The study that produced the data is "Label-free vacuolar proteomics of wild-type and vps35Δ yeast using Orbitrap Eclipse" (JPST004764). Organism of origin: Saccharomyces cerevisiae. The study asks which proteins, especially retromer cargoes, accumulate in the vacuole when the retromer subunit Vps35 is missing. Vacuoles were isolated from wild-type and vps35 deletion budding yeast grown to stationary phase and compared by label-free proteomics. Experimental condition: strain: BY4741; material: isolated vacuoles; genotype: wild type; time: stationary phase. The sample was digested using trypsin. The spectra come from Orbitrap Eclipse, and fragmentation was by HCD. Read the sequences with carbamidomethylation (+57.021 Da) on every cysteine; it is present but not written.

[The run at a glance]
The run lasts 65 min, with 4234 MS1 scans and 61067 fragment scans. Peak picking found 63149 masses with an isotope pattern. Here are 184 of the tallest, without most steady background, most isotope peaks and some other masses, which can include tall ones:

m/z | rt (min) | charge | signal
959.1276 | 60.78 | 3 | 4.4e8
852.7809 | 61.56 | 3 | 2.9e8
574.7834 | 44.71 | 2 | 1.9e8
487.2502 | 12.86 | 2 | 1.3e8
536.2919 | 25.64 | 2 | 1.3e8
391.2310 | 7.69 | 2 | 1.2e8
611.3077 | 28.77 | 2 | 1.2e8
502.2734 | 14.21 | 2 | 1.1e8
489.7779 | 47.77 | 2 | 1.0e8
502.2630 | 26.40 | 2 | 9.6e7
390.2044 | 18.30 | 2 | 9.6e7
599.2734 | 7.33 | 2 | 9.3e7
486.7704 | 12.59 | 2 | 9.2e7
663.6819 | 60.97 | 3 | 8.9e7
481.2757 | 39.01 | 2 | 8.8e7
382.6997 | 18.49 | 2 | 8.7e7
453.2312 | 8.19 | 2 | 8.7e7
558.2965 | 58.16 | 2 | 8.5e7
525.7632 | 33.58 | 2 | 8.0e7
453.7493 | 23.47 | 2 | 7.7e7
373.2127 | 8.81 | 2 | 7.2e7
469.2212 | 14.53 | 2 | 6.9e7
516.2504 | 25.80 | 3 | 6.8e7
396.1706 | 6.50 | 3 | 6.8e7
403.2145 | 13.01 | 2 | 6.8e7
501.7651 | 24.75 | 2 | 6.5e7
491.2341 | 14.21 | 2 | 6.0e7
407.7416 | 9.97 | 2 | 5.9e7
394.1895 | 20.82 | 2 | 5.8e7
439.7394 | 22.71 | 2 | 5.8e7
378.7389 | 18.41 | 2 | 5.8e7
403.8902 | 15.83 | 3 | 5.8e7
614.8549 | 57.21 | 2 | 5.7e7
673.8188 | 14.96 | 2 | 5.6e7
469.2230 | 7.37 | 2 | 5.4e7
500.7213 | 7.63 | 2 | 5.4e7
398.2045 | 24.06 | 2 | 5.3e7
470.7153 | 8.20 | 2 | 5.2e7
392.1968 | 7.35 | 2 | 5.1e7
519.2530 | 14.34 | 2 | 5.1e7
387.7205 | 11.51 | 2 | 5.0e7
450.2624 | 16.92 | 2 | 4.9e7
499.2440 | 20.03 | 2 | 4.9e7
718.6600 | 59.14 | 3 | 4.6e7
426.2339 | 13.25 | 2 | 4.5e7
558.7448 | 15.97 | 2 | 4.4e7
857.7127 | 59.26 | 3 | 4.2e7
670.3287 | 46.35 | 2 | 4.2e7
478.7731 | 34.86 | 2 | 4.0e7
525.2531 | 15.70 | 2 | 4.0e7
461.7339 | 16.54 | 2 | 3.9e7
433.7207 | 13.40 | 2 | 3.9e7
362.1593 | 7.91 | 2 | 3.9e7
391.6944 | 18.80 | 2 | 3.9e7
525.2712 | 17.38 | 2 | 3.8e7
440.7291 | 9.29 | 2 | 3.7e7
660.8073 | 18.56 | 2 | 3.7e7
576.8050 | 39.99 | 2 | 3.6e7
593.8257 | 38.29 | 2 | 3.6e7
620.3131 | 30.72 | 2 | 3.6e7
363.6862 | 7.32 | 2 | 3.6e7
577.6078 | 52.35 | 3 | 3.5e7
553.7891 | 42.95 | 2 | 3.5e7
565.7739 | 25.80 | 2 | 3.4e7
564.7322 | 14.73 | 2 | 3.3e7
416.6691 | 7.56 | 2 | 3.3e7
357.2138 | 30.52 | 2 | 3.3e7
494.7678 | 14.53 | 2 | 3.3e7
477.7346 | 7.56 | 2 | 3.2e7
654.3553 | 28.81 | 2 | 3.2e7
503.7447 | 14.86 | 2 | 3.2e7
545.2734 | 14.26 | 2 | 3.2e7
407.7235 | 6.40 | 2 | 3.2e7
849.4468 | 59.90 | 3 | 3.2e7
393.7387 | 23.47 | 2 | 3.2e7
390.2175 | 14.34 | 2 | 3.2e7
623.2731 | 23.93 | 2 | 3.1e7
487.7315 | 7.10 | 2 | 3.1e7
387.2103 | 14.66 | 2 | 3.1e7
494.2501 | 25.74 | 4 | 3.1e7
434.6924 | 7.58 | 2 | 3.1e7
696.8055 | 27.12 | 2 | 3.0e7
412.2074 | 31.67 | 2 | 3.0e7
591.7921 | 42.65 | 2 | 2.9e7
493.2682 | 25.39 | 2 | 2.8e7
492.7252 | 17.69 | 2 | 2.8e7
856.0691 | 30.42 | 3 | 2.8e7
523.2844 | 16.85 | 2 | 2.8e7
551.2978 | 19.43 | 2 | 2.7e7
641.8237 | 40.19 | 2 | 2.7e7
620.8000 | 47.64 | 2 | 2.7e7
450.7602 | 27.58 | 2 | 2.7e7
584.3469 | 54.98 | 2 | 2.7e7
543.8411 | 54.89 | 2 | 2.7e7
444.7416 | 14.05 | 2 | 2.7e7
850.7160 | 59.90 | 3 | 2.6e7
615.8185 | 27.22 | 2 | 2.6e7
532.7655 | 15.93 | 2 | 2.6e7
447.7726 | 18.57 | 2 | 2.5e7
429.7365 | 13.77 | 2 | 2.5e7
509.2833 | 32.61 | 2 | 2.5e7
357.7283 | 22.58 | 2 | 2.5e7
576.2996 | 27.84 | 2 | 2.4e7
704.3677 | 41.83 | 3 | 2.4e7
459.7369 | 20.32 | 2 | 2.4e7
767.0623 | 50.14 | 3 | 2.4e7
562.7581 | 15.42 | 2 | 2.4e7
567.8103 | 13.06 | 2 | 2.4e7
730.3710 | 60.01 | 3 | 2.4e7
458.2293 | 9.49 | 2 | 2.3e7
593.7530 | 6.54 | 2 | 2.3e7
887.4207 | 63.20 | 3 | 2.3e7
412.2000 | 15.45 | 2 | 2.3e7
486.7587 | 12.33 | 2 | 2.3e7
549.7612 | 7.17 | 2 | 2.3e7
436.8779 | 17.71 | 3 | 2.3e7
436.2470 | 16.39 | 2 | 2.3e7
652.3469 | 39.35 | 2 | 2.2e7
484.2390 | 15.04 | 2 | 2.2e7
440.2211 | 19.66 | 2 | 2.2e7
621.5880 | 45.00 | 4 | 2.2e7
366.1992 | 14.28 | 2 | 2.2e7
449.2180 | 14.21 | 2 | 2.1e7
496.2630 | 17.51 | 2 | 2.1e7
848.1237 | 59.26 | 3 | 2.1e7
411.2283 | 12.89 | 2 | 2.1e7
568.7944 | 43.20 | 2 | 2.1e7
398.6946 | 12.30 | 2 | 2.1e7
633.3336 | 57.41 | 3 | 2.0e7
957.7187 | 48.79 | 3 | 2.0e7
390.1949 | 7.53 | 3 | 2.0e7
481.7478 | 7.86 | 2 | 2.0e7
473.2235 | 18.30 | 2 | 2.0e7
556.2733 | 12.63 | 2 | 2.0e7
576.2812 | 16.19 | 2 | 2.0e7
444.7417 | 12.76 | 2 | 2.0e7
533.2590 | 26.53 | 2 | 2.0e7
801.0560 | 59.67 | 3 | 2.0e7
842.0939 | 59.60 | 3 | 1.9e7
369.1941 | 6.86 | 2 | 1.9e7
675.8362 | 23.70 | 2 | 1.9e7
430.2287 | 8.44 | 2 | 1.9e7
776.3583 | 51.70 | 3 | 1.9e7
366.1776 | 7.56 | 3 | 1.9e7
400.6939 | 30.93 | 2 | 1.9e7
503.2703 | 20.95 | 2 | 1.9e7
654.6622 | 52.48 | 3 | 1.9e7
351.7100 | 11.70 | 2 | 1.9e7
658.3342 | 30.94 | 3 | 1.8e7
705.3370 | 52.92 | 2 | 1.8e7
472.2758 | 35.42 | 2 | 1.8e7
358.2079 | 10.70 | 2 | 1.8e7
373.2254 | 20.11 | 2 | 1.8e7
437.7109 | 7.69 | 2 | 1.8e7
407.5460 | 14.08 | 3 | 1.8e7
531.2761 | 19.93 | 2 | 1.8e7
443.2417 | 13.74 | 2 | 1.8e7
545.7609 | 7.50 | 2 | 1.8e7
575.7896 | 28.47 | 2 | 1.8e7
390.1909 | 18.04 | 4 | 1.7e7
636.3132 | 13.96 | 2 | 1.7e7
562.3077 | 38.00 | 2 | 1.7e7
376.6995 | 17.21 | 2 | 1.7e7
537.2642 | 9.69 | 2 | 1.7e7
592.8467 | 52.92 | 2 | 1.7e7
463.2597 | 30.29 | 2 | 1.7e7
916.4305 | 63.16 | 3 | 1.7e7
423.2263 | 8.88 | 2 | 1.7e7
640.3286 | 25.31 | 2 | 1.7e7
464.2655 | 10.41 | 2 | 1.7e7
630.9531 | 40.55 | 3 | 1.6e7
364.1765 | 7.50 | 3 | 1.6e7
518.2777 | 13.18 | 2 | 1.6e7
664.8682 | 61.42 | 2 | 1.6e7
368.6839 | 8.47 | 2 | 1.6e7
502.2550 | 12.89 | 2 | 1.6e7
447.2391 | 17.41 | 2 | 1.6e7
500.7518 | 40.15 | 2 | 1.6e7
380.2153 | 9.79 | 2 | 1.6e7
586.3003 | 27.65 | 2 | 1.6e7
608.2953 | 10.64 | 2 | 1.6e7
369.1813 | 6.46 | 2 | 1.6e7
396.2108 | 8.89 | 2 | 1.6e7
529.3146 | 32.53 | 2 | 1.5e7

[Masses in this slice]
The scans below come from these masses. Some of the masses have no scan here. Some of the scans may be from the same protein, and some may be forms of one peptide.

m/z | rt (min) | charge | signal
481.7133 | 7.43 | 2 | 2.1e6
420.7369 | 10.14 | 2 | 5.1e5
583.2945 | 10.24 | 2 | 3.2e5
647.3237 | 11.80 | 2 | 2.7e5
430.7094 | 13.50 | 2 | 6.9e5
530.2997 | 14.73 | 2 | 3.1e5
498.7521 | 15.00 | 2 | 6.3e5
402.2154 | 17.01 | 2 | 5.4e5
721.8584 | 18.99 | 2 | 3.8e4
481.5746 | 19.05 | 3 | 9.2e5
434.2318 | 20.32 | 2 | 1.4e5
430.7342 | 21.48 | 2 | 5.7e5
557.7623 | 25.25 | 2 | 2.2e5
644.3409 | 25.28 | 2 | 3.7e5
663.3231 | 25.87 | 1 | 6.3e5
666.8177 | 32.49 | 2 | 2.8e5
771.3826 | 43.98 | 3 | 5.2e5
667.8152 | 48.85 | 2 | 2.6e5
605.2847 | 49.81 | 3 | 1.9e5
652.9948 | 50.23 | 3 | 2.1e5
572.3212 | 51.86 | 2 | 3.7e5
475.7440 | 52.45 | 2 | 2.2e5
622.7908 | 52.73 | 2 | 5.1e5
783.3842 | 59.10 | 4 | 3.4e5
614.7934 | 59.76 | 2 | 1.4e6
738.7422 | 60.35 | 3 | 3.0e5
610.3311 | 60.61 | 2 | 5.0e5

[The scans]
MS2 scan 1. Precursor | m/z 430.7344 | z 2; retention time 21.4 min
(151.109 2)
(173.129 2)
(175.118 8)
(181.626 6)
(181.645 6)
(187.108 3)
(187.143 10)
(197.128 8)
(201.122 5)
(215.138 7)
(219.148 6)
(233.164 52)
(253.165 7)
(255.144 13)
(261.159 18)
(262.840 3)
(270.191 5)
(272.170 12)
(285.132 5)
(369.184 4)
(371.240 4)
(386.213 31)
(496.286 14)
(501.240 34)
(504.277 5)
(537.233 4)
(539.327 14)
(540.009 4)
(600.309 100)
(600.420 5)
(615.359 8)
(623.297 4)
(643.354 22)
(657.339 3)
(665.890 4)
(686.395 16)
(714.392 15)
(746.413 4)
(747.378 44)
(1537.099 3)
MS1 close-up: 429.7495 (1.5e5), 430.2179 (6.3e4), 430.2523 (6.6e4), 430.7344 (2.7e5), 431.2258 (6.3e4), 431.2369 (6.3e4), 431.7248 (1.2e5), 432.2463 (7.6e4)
Proposed sequence: LFVDNPR
Posterior probability: 99%
Other contenders: none
Assignments:
y1	175.118
a2	233.164
y2-NH3	255.144
b2	261.159
y2	272.170
y3-NH3	369.184
y3	386.213
y4	501.240
y5	600.309
y6	747.378

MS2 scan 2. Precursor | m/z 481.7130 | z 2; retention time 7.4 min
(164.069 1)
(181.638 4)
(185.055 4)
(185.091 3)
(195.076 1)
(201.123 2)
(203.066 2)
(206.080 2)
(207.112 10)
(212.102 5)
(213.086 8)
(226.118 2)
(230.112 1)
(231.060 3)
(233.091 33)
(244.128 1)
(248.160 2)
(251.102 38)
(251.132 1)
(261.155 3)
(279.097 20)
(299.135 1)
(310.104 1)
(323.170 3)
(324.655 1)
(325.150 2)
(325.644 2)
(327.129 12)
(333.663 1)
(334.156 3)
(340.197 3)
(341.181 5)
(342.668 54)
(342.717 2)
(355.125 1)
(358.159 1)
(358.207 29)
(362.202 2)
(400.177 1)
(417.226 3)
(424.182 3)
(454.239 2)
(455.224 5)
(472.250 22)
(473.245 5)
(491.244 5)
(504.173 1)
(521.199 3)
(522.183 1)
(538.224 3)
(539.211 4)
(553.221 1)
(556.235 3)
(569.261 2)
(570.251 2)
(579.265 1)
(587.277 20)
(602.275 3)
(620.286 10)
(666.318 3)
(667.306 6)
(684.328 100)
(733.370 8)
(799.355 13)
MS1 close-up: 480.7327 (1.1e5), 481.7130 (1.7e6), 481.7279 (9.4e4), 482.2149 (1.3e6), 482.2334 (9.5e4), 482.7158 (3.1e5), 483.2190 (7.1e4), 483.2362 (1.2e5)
Proposed sequence: YDPDNPNK
Posterior probability: 99%
Other contenders: none
Assignments:
int. DP-CO	185.091
int. NP	212.102
int. DP	213.086
y2-NH3	244.128
a2	251.102
y2	261.155
b2	279.097
int. PDN	327.129
y6-H2O++	333.663
y6-NH3++	334.156
y3-H2O	340.197
y3-NH3	341.181
y6++	342.668
y3	358.207
y7++	400.177
int. PDNP	424.182
y4-H2O	454.239
y4-NH3	455.224
y4	472.250
int. PDNPN	538.224
y5-H2O	569.261
y5-NH3	570.251
y5	587.277
y6-H2O	666.318
y6-NH3	667.306
y6	684.328
y7	799.355

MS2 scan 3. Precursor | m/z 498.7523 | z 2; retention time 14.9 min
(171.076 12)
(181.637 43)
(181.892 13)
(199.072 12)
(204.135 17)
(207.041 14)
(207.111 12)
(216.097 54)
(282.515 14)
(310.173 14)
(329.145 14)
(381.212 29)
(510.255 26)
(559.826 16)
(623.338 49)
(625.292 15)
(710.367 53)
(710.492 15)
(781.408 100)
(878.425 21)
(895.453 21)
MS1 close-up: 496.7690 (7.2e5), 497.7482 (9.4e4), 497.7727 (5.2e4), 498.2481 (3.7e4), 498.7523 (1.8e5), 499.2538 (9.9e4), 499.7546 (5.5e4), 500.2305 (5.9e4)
Proposed sequence: TNASLEAYK
Posterior probability: 99%
Other contenders: none
Assignments:
b2-NH3	199.072
b2	216.097
y2	310.173
y3	381.212
y4	510.255
y5	623.338
y6	710.367
y7	781.408
y8-NH3	878.425
y8	895.453

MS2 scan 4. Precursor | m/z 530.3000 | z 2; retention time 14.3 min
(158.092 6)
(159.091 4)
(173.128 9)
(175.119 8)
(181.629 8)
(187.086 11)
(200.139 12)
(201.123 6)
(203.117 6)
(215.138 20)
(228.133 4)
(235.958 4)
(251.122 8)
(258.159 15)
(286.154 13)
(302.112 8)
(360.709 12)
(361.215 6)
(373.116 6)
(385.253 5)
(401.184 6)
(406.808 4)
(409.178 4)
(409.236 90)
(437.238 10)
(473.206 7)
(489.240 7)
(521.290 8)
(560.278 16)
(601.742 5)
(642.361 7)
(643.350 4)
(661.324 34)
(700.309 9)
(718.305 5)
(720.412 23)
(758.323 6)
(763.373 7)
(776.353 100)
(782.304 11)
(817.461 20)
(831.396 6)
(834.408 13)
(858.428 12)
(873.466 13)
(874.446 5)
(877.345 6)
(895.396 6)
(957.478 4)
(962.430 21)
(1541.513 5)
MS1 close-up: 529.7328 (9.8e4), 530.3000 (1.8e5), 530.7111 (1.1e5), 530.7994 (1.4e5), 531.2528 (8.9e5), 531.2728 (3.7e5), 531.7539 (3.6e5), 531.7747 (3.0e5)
Proposed sequence: ELPPTHPIR
Posterior probability: 98%
Other contenders: none
Assignments:
y1-NH3	158.092
y1	175.119
a2	215.138
y6++	360.709
y3	385.253
y7++	409.236
b4	437.238
precursor-H2O++	521.290
int. PPTHPI	643.350
y6	720.412
y7	817.461

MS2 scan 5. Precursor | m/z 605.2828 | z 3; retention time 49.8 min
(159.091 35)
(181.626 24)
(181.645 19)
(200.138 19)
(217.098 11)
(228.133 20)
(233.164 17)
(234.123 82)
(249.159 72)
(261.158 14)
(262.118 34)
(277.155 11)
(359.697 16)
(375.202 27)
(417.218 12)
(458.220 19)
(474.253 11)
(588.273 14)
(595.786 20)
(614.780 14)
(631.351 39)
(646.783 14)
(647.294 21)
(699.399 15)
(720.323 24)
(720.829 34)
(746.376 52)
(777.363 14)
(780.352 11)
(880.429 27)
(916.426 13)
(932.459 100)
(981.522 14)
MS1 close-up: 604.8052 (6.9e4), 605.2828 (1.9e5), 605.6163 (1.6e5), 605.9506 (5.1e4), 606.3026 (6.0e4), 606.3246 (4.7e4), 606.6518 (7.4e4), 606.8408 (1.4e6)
Proposed sequence: QFSSSTMIEVTNNNNK
Posterior probability: 60%
Other contenders: none
Assignments:
y2	261.158
y3	375.202
y8-NH3++	458.220
y8	932.459

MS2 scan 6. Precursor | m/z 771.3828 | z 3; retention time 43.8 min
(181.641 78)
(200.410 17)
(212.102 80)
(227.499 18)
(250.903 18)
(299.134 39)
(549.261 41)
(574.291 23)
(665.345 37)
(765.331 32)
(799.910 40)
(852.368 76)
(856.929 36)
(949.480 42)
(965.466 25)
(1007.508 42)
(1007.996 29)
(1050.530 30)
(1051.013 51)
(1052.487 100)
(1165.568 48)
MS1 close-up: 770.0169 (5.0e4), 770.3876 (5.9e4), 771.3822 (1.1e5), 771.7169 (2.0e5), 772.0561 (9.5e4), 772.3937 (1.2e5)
Proposed sequence: PNSPSILDHSVISISTDTGSER
Posterior probability: 90%
Other contenders: none
Assignments:
b2	212.102
b3	299.134
y5	549.261
b11++	574.291
b13-H2O++	665.345
y7	765.331
y8	852.368
y19++	1007.508
y20++	1051.013
y10	1052.487
y11	1165.568

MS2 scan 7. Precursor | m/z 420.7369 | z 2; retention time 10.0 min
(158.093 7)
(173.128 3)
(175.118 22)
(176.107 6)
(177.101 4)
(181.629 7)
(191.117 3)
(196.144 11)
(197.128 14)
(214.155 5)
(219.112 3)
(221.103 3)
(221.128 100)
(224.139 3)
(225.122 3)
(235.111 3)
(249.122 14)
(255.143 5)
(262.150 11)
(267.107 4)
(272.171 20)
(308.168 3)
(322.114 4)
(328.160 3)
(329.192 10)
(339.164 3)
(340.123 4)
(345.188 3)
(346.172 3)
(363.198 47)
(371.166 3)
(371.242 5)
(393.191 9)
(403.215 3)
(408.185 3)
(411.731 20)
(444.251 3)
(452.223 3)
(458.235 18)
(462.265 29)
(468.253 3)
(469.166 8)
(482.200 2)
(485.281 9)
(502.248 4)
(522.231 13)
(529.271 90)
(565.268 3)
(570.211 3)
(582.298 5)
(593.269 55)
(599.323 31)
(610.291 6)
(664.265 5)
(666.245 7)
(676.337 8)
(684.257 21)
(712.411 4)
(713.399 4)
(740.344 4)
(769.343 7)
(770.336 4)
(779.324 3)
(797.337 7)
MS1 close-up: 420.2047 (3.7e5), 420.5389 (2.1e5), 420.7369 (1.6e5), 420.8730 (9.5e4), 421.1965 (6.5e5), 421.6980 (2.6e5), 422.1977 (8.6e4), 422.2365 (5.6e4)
Proposed sequence: QLNNVPR
Posterior probability: 99%
Other contenders: none
Assignments:
y1-NH3	158.093
y1	175.118
a2	214.155
b2-H2O	224.139
b2-NH3	225.122
y2-NH3	255.143
y2	272.171
int. NNV	328.160
b3-NH3	339.164
y3	371.242
precursor-H2O++	411.731
b4-H2O	452.223
y4-NH3	468.253
y4	485.281
y5-NH3	582.298
y5	599.323
y6	712.411

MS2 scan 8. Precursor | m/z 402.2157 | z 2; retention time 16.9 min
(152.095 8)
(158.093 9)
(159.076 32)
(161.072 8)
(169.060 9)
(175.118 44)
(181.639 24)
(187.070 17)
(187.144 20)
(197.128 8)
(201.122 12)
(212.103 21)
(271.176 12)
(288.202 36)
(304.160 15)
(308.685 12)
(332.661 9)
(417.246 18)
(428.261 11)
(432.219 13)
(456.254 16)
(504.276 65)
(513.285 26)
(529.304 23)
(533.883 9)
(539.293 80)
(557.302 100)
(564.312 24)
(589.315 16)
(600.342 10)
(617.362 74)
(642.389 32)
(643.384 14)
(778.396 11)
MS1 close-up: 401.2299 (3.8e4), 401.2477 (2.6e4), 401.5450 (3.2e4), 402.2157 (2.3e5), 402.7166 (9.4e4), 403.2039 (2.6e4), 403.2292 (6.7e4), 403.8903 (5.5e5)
Proposed sequence: GELSELR
Posterior probability: 90%
Other contenders: none
Assignments:
y1-NH3	158.093
a2	159.076
b2-H2O	169.060
y1	175.118
b2	187.070
y2-NH3	271.176
y2	288.202
y3	417.246
y4	504.276
y5-NH3	600.342
y5	617.362

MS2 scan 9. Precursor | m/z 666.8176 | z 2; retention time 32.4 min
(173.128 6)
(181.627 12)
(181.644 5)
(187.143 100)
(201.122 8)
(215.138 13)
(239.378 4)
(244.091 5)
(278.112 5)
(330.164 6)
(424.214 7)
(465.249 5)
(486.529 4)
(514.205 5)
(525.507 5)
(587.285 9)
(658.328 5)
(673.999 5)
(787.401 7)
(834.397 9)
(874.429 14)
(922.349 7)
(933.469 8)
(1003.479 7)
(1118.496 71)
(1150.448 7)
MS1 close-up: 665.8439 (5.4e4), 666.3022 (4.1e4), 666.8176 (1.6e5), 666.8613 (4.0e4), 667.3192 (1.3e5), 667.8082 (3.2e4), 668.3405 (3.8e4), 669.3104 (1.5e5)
Proposed sequence: TIDESSLYNYK
Posterior probability: 99%
Other contenders: none
Assignments:
int. SL-CO	173.128
a2	187.143
int. SL	201.122
b2	215.138
int. YN	278.112
b3	330.164
y3	424.214
y4	587.285
y6	787.401
y7	874.429
y8	1003.479
y9	1118.496

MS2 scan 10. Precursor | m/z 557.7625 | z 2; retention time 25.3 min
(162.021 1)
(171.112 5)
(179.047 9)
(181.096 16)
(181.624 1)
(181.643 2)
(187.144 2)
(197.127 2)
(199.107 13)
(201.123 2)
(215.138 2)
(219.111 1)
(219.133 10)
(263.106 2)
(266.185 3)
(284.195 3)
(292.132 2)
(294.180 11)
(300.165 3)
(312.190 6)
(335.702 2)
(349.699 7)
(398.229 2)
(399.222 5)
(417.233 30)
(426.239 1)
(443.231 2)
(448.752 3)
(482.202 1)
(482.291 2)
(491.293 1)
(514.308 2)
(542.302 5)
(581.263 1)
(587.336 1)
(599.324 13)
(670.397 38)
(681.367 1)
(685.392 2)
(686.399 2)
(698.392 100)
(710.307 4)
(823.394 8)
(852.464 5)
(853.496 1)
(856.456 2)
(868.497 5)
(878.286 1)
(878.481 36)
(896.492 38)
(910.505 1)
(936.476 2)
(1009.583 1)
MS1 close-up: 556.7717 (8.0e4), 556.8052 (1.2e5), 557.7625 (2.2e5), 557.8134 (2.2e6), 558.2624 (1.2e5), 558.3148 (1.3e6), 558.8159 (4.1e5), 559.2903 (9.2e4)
Proposed sequence: SEHQVELIC
Posterior probability: 75%
Other contenders: none
Assignments:
y1	179.047
y2	292.132
b4	482.202
b5	581.263
b6	710.307
b7	823.394
b8	936.476

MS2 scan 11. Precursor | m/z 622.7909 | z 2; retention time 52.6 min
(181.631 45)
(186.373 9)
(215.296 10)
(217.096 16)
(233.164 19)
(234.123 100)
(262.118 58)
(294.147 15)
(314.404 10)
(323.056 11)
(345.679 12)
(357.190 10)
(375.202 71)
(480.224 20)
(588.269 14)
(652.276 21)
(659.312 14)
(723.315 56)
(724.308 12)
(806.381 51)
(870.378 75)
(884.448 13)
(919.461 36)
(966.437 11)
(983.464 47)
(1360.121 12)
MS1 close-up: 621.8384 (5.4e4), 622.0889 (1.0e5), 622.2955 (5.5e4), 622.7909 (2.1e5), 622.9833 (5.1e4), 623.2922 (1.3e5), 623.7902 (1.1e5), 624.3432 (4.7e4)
Proposed sequence: NFLFAGDWM[Oxidation]K
Posterior probability: 90%
Other contenders: none
Assignments:
a2	234.123
b2	262.118
y2	294.147
b3-H2O	357.190
b3	375.202
y3	480.224
y5	652.276
y6-CH4SO	659.312
y6	723.315
y7-CH4SO	806.381
y7	870.378
y8-CH4SO	919.461
y8-NH3	966.437
y8	983.464

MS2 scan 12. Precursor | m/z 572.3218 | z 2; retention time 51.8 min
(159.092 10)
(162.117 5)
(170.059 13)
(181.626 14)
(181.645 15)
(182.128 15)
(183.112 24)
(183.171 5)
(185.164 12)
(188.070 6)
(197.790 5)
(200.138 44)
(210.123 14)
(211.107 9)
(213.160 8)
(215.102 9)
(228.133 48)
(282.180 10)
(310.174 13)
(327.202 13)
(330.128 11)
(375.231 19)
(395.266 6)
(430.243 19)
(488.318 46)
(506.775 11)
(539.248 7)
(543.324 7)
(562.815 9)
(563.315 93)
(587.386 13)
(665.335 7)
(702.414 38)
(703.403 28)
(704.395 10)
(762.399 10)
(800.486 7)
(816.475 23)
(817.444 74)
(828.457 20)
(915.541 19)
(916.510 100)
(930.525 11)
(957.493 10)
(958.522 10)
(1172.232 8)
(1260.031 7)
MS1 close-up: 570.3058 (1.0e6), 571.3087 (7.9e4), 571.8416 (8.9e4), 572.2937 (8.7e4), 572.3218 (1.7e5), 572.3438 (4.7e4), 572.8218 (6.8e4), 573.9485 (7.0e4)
Proposed sequence: QVVDDVLSRL
Posterior probability: 99%
Other contenders: none
Assignments:
int. VL-CO	185.164
a2	200.138
b2-H2O	210.123
b2-NH3	211.107
int. VL	213.160
int. VD	215.102
b2	228.133
b3-NH3	310.174
b3	327.202
int. VDD	330.128
y3	375.231
y4	488.318
b9++	506.775
b5-H2O	539.248
precursor-H2O++	563.315
y5	587.386
y6	702.414
y7	817.444
y8	916.510

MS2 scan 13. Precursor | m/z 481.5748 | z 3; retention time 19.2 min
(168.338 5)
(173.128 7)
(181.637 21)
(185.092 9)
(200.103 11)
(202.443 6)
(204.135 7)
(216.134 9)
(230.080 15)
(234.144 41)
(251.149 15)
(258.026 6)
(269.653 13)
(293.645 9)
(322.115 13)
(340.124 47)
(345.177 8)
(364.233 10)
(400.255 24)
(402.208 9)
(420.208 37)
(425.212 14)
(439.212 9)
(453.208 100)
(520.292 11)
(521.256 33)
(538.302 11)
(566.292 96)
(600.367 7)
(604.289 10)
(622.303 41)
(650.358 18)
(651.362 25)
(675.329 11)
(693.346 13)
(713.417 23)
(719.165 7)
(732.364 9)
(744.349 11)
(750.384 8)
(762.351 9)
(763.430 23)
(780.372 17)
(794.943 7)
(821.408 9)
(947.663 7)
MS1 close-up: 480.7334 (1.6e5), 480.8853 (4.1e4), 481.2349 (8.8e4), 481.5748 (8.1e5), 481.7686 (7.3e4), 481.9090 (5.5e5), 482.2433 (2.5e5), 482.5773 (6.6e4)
Proposed sequence: DSHLIPSATTGESK
Posterior probability: 99%
Other contenders: none
Assignments:
int. PS	185.092
y2-H2O	216.134
y2	234.144
int. HL	251.149
b3-H2O	322.115
b3	340.124
y3-H2O	345.177
int. HLI	364.233
b8-H2O++	402.208
y4	420.208
a4	425.212
y9++	439.212
b4	453.208
y5	521.256
b5	566.292
y6-H2O	604.289
y6	622.303
y7-H2O	675.329
y7	693.346
b7-H2O	732.364
b7	750.384
y8	780.372
b8	821.408

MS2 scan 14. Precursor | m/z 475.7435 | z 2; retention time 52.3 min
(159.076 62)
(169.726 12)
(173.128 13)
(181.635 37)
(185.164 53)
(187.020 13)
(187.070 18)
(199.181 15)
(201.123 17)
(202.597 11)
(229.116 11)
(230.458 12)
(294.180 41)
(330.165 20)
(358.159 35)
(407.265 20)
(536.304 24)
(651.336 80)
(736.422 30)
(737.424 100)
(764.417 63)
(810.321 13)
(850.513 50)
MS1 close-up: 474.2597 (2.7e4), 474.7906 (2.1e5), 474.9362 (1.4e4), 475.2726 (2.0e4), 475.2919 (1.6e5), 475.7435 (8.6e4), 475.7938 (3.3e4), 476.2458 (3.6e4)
Proposed sequence: DALDELFK
Posterior probability: 99%
Other contenders: none
Assignments:
a2	159.076
b2	187.070
int. LD-CO	201.123
int. LD	229.116
y2	294.180
int. LDE	358.159
y3	407.265
y4	536.304
y5	651.336
y6	764.417

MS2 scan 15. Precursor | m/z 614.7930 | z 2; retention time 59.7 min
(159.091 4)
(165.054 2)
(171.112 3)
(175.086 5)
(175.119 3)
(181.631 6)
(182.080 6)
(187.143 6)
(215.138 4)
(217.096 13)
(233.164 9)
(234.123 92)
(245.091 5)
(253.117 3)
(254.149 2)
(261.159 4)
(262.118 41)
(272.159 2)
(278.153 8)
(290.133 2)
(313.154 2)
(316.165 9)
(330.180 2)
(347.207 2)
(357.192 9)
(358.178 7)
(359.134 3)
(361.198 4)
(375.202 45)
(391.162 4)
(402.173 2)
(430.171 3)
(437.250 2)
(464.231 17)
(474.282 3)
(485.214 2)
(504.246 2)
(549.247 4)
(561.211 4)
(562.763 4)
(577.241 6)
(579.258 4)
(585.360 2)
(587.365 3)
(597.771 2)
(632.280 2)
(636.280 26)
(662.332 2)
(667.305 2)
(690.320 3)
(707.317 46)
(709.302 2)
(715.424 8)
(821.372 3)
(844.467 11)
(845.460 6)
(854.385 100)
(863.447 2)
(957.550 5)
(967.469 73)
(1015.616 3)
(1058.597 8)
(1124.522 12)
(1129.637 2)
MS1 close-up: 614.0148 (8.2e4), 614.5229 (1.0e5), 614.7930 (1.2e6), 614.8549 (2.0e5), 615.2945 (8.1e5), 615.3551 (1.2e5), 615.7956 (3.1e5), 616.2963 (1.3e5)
Relative to scan 11, this peptide measures about 16.00 Da lighter. Shared peaks include scan 11's b2 and b3. Moved by the same mass: scan 11's y2 to 278.153, y3 to 464.231, y5 to 636.280, y6 to 707.317, y7 to 854.385.
Proposed sequence: NFLFAGDWMK
Posterior probability: 90%
Other contenders: none
Assignments:
imm W	159.091
int. FL-CO	233.164
a2	234.123
b2-NH3	245.091
int. FL	261.159
b2	262.118
y2	278.153
a3	347.207
b3-H2O	357.192
b3-NH3	358.178
int. GDW	359.134
b3	375.202
int. FAGD	391.162
int. AGDW	430.171
y3	464.231
y4	579.258
y5	636.280
y6	707.317
y7	854.385
y8	967.469
Probably mixed in: VATLEQILWR, 2+, precursor 614.86. Ions: b2 171.112, y1 175.119, b3 272.159, y2 361.198, y3 474.282, y4 587.365, y5 715.424, y6 844.467, y7 957.550, y8 1058.597, y9 1129.637

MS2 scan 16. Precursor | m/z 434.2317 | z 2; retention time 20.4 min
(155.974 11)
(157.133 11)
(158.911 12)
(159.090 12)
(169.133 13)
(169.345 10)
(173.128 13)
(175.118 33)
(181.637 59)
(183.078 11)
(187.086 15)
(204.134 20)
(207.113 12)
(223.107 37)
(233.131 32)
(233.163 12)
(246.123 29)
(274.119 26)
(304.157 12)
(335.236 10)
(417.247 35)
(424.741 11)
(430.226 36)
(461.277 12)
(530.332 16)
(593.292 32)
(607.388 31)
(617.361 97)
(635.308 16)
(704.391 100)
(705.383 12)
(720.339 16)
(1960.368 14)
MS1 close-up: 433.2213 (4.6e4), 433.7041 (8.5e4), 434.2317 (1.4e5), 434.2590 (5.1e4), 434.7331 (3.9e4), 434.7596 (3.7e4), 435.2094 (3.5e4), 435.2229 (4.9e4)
Proposed sequence: YSSILER
Posterior probability: 99%
Other contenders: none
Assignments:
y1	175.118
a2	223.107
y2	304.157
y3	417.247
y4	530.332
y5	617.361
y6	704.391

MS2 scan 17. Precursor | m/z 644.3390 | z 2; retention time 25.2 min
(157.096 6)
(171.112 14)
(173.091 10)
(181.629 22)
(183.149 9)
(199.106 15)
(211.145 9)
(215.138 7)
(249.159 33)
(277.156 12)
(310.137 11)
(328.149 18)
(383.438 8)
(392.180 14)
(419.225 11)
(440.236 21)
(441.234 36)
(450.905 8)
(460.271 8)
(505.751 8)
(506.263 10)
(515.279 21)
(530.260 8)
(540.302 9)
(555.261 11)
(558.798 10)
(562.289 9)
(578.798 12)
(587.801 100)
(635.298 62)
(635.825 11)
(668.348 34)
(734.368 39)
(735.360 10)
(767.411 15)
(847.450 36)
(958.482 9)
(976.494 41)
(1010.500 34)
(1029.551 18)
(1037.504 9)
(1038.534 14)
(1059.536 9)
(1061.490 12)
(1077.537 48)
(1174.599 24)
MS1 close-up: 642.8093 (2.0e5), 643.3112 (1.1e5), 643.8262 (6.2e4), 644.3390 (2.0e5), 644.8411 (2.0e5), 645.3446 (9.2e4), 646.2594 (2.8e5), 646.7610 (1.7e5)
Proposed sequence: IPTELVSENGTK
Posterior probability: 99%
Other contenders: none
Assignments:
int. PT-CO	171.112
a2	183.149
int. PT	199.106
b2	211.145
int. PTE-H2O	310.137
int. PTE	328.149
y4	419.225
b4	441.234
y5-H2O	530.260
int. PTELV	540.302
y11-H2O++	578.798
y11++	587.801
y6	635.298
precursor-NH3++	635.825
y7	734.368
y8	847.450
y9-H2O	958.482
y9	976.494
y10-H2O	1059.536
y10	1077.537
y11	1174.599

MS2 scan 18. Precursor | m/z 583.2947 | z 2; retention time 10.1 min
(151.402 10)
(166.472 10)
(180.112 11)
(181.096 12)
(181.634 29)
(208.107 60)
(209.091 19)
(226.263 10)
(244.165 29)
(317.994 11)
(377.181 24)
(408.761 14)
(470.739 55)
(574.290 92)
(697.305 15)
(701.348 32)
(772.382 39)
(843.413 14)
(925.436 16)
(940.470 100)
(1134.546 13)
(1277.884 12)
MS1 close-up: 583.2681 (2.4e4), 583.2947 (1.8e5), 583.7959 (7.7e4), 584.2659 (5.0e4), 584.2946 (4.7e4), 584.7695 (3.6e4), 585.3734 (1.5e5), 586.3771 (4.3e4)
Proposed sequence: QPPAAAEGEAPK
Posterior probability: 90%
Other contenders: none
Assignments:
b2-H2O	208.107
b2-NH3	209.091
y2	244.165
b4-NH3	377.181
y10++	470.739
precursor-H2O++	574.290
y7	701.348
y8	772.382
y9	843.413
y10	940.470

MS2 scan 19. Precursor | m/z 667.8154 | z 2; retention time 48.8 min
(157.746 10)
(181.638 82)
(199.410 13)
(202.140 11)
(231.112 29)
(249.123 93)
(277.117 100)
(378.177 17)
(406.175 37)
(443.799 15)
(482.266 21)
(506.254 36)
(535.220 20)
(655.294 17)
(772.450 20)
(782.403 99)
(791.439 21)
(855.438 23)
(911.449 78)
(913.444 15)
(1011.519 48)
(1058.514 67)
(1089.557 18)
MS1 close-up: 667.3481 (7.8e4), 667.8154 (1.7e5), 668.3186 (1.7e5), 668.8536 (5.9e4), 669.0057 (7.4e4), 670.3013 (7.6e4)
Proposed sequence: EFFELYETTR
Posterior probability: 90%
Other contenders: none
Assignments:
a2	249.123
b2	277.117
b3-H2O	406.175
y4	506.254
b4-H2O	535.220
y6	782.403
y7	911.449
y8	1058.514

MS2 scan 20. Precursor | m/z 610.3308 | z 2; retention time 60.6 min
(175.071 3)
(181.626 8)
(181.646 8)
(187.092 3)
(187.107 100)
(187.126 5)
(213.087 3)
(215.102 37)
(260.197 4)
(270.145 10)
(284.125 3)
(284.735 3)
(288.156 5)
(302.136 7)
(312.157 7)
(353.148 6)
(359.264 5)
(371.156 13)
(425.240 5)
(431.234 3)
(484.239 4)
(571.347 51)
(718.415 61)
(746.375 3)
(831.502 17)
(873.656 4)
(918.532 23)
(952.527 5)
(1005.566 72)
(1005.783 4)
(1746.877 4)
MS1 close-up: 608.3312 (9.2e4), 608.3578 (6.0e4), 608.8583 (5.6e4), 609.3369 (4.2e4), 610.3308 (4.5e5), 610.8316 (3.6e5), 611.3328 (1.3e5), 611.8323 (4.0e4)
Proposed sequence: DVSSLFPDVLK
Posterior probability: 99%
Other contenders: none
Assignments:
int. SS	175.071
a2	187.107
int. PD	213.087
b2	215.102
y2	260.197
int. SSL-H2O	270.145
b3-H2O	284.125
int. SSL	288.156
b3	302.136
int. PDV	312.157
y3	359.264
b4-H2O	371.156
int. PDVL	425.240
b5-H2O	484.239
y5	571.347
y6	718.415
b7	746.375
y7	831.502
y8	918.532
y9	1005.566

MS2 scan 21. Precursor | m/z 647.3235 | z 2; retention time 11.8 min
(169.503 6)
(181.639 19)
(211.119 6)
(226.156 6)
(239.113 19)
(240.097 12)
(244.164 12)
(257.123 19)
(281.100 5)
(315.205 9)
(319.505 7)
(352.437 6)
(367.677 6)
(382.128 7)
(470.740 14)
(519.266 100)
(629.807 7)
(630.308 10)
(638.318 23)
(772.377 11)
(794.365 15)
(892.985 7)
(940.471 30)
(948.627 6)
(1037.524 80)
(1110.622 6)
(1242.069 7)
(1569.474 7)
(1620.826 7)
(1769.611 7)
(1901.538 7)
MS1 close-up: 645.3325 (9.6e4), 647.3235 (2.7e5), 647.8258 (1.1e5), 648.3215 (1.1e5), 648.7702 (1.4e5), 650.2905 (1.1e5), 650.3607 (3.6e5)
Against scan 18, this peptide measures about 128.06 Da heavier. The peaks in common include that scan's y2, y8, y10 and y10++.
Proposed sequence: QQPPAAAEGEAPK
Posterior probability: 99%
Other contenders: none
Assignments:
y2-H2O	226.156
b2-H2O	239.113
b2-NH3	240.097
y2	244.164
b2	257.123
y3	315.205
y10++	470.740
y11++	519.266
y6	630.308
precursor-H2O++	638.318
y8	772.377
y10	940.471
y11	1037.524

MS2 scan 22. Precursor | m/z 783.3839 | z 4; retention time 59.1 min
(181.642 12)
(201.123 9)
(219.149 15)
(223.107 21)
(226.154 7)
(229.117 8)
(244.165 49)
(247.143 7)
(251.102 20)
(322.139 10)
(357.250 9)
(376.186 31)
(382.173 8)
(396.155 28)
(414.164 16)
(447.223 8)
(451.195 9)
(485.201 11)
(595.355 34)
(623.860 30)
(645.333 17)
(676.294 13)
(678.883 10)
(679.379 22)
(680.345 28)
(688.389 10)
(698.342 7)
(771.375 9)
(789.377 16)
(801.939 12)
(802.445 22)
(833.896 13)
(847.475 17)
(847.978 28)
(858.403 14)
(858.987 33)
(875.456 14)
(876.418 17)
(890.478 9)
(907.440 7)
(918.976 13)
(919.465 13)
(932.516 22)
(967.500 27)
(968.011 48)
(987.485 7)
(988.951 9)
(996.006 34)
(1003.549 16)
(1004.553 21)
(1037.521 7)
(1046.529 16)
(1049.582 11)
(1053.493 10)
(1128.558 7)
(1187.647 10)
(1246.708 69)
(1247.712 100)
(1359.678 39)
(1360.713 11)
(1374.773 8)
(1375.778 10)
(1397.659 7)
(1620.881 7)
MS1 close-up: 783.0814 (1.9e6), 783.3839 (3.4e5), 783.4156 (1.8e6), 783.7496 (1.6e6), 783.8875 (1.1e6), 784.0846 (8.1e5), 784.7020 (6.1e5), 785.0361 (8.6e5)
Proposed sequence: SPFTEGGISYTGPSWQTFHDNLLPHLTK
Posterior probability: 90%
Other contenders: none
Assignments:
int. YTG	322.139
y5	595.355
y16+++	645.333
b7	676.294
b8-H2O	771.375
b8	789.377
b9-H2O	858.403
y14++	875.456
b9	876.418
y15++	918.976
y16++	967.500
y17-NH3++	987.485
y17++	996.006
y18-H2O++	1037.521
y18++	1046.529
y10	1187.647

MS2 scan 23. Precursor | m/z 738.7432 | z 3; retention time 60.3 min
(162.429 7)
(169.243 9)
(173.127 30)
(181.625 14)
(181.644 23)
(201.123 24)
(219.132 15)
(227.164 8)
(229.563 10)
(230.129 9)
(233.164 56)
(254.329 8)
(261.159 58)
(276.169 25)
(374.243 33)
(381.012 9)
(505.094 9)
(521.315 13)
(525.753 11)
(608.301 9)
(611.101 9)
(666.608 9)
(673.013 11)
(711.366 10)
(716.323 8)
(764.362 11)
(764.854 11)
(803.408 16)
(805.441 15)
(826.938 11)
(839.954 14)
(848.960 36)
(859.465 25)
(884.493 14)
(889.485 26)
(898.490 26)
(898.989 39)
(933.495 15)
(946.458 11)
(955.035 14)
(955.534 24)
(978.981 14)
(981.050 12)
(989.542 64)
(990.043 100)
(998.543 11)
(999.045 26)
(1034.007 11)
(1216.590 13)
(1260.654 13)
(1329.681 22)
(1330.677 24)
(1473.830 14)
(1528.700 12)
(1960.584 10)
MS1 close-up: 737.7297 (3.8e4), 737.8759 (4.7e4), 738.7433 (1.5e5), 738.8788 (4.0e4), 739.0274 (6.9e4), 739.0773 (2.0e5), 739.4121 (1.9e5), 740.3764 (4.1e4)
Proposed sequence: LFIFKPNSPSILDHSVISIS
Posterior probability: 90%
Other contenders: none
Assignments:
y2-H2O	201.123
y2	219.132
a2	233.164
b2	261.159
int. FK	276.169
b3	374.243
b4	521.315
b14++	805.441
b15-H2O++	839.954
b15++	848.960
b16-H2O++	889.485
b16++	898.490
b16++ iso1	898.989
b17++	955.035
b17++ iso1	955.534
b18-H2O++	989.542
b18-NH3++	990.043
b18++	998.543
b18++ iso1	999.045

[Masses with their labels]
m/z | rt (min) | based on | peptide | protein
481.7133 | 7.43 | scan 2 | YDPDNPNK | VHC1
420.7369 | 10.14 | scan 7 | QLNNVPR | OST3
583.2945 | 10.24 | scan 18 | QPPAAAEGEAPK | BMH1
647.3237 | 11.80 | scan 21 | QQPPAAAEGEAPK | BMH1
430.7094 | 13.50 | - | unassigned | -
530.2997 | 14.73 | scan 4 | ELPPTHPIR | BMH1 (or a close relative)
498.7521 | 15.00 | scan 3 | TNASLEAYK | BMH1
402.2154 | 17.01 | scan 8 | GELSELR | APL2
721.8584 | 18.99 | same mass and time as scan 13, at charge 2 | DSHLIPSATTGESK | BMH1 (or a close relative)
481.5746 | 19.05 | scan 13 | DSHLIPSATTGESK | BMH1 (or a close relative)
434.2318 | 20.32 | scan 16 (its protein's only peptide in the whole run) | YSSILER | DFG10 (rests on one peptide)
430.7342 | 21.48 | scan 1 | LFVDNPR | VHC1
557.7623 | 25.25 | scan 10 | SEHQVELIC (uncertain) | BMH1, if the peptide is right
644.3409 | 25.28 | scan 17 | IPTELVSENGTK | HMG2
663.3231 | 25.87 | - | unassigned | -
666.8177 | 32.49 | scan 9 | TIDESSLYNYK | TGL5
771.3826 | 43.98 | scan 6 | PNSPSILDHSVISISTDTGSER | OST3
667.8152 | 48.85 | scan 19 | EFFELYETTR | USA1
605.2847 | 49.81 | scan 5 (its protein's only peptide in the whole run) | QFSSSTMIEVTNNNNK (uncertain) | SVL3, if the peptide is right (rests on one peptide)
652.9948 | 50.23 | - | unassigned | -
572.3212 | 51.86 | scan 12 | QVVDDVLSRL | LYS12
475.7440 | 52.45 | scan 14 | DALDELFK | USA1
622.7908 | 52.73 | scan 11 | NFLFAGDWM[Oxidation]K | -
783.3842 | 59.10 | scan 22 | SPFTEGGISYTGPSWQTFHDNLLPHLTK | VHC1
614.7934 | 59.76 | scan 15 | NFLFAGDWMK | -
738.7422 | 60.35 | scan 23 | LFIFKPNSPSILDHSVISIS | OST3
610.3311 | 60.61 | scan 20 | DVSSLFPDVLK | APL2

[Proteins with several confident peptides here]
- Scans 1, 2 and 22: 3 peptides of Vacuolar cation-chloride cotransporter 1 (VHC1, P38329). These scans cover residues 53-60, 244-271 and 544-550 of its 1120 residues.
- Scans 3, 4, 13, 18 and 21: 5 peptides of Protein BMH1 (BMH1, P29311). These scans cover residues 107-120, 147-155, 164-172 and 255-267 of its 267 residues. 2 of the peptides could also come from a close relative. Scan 10 may belong here too.
- Scans 6, 7 and 23: 3 peptides of Dolichyl-diphosphooligosaccharide--protein glycosyltransferase subunit 3 (OST3, P48439). These scans cover residues 128-161 of its 350 residues.
- Scans 8 and 20: 2 peptides of AP-1 complex subunit beta-1 (APL2, P36000). These scans cover residues 26-32 and 59-69 of its 726 residues.
- Scans 14 and 19: 2 peptides of U1 SNP1-associating protein 1 (USA1, Q03714). These scans cover residues 681-698 of its 838 residues.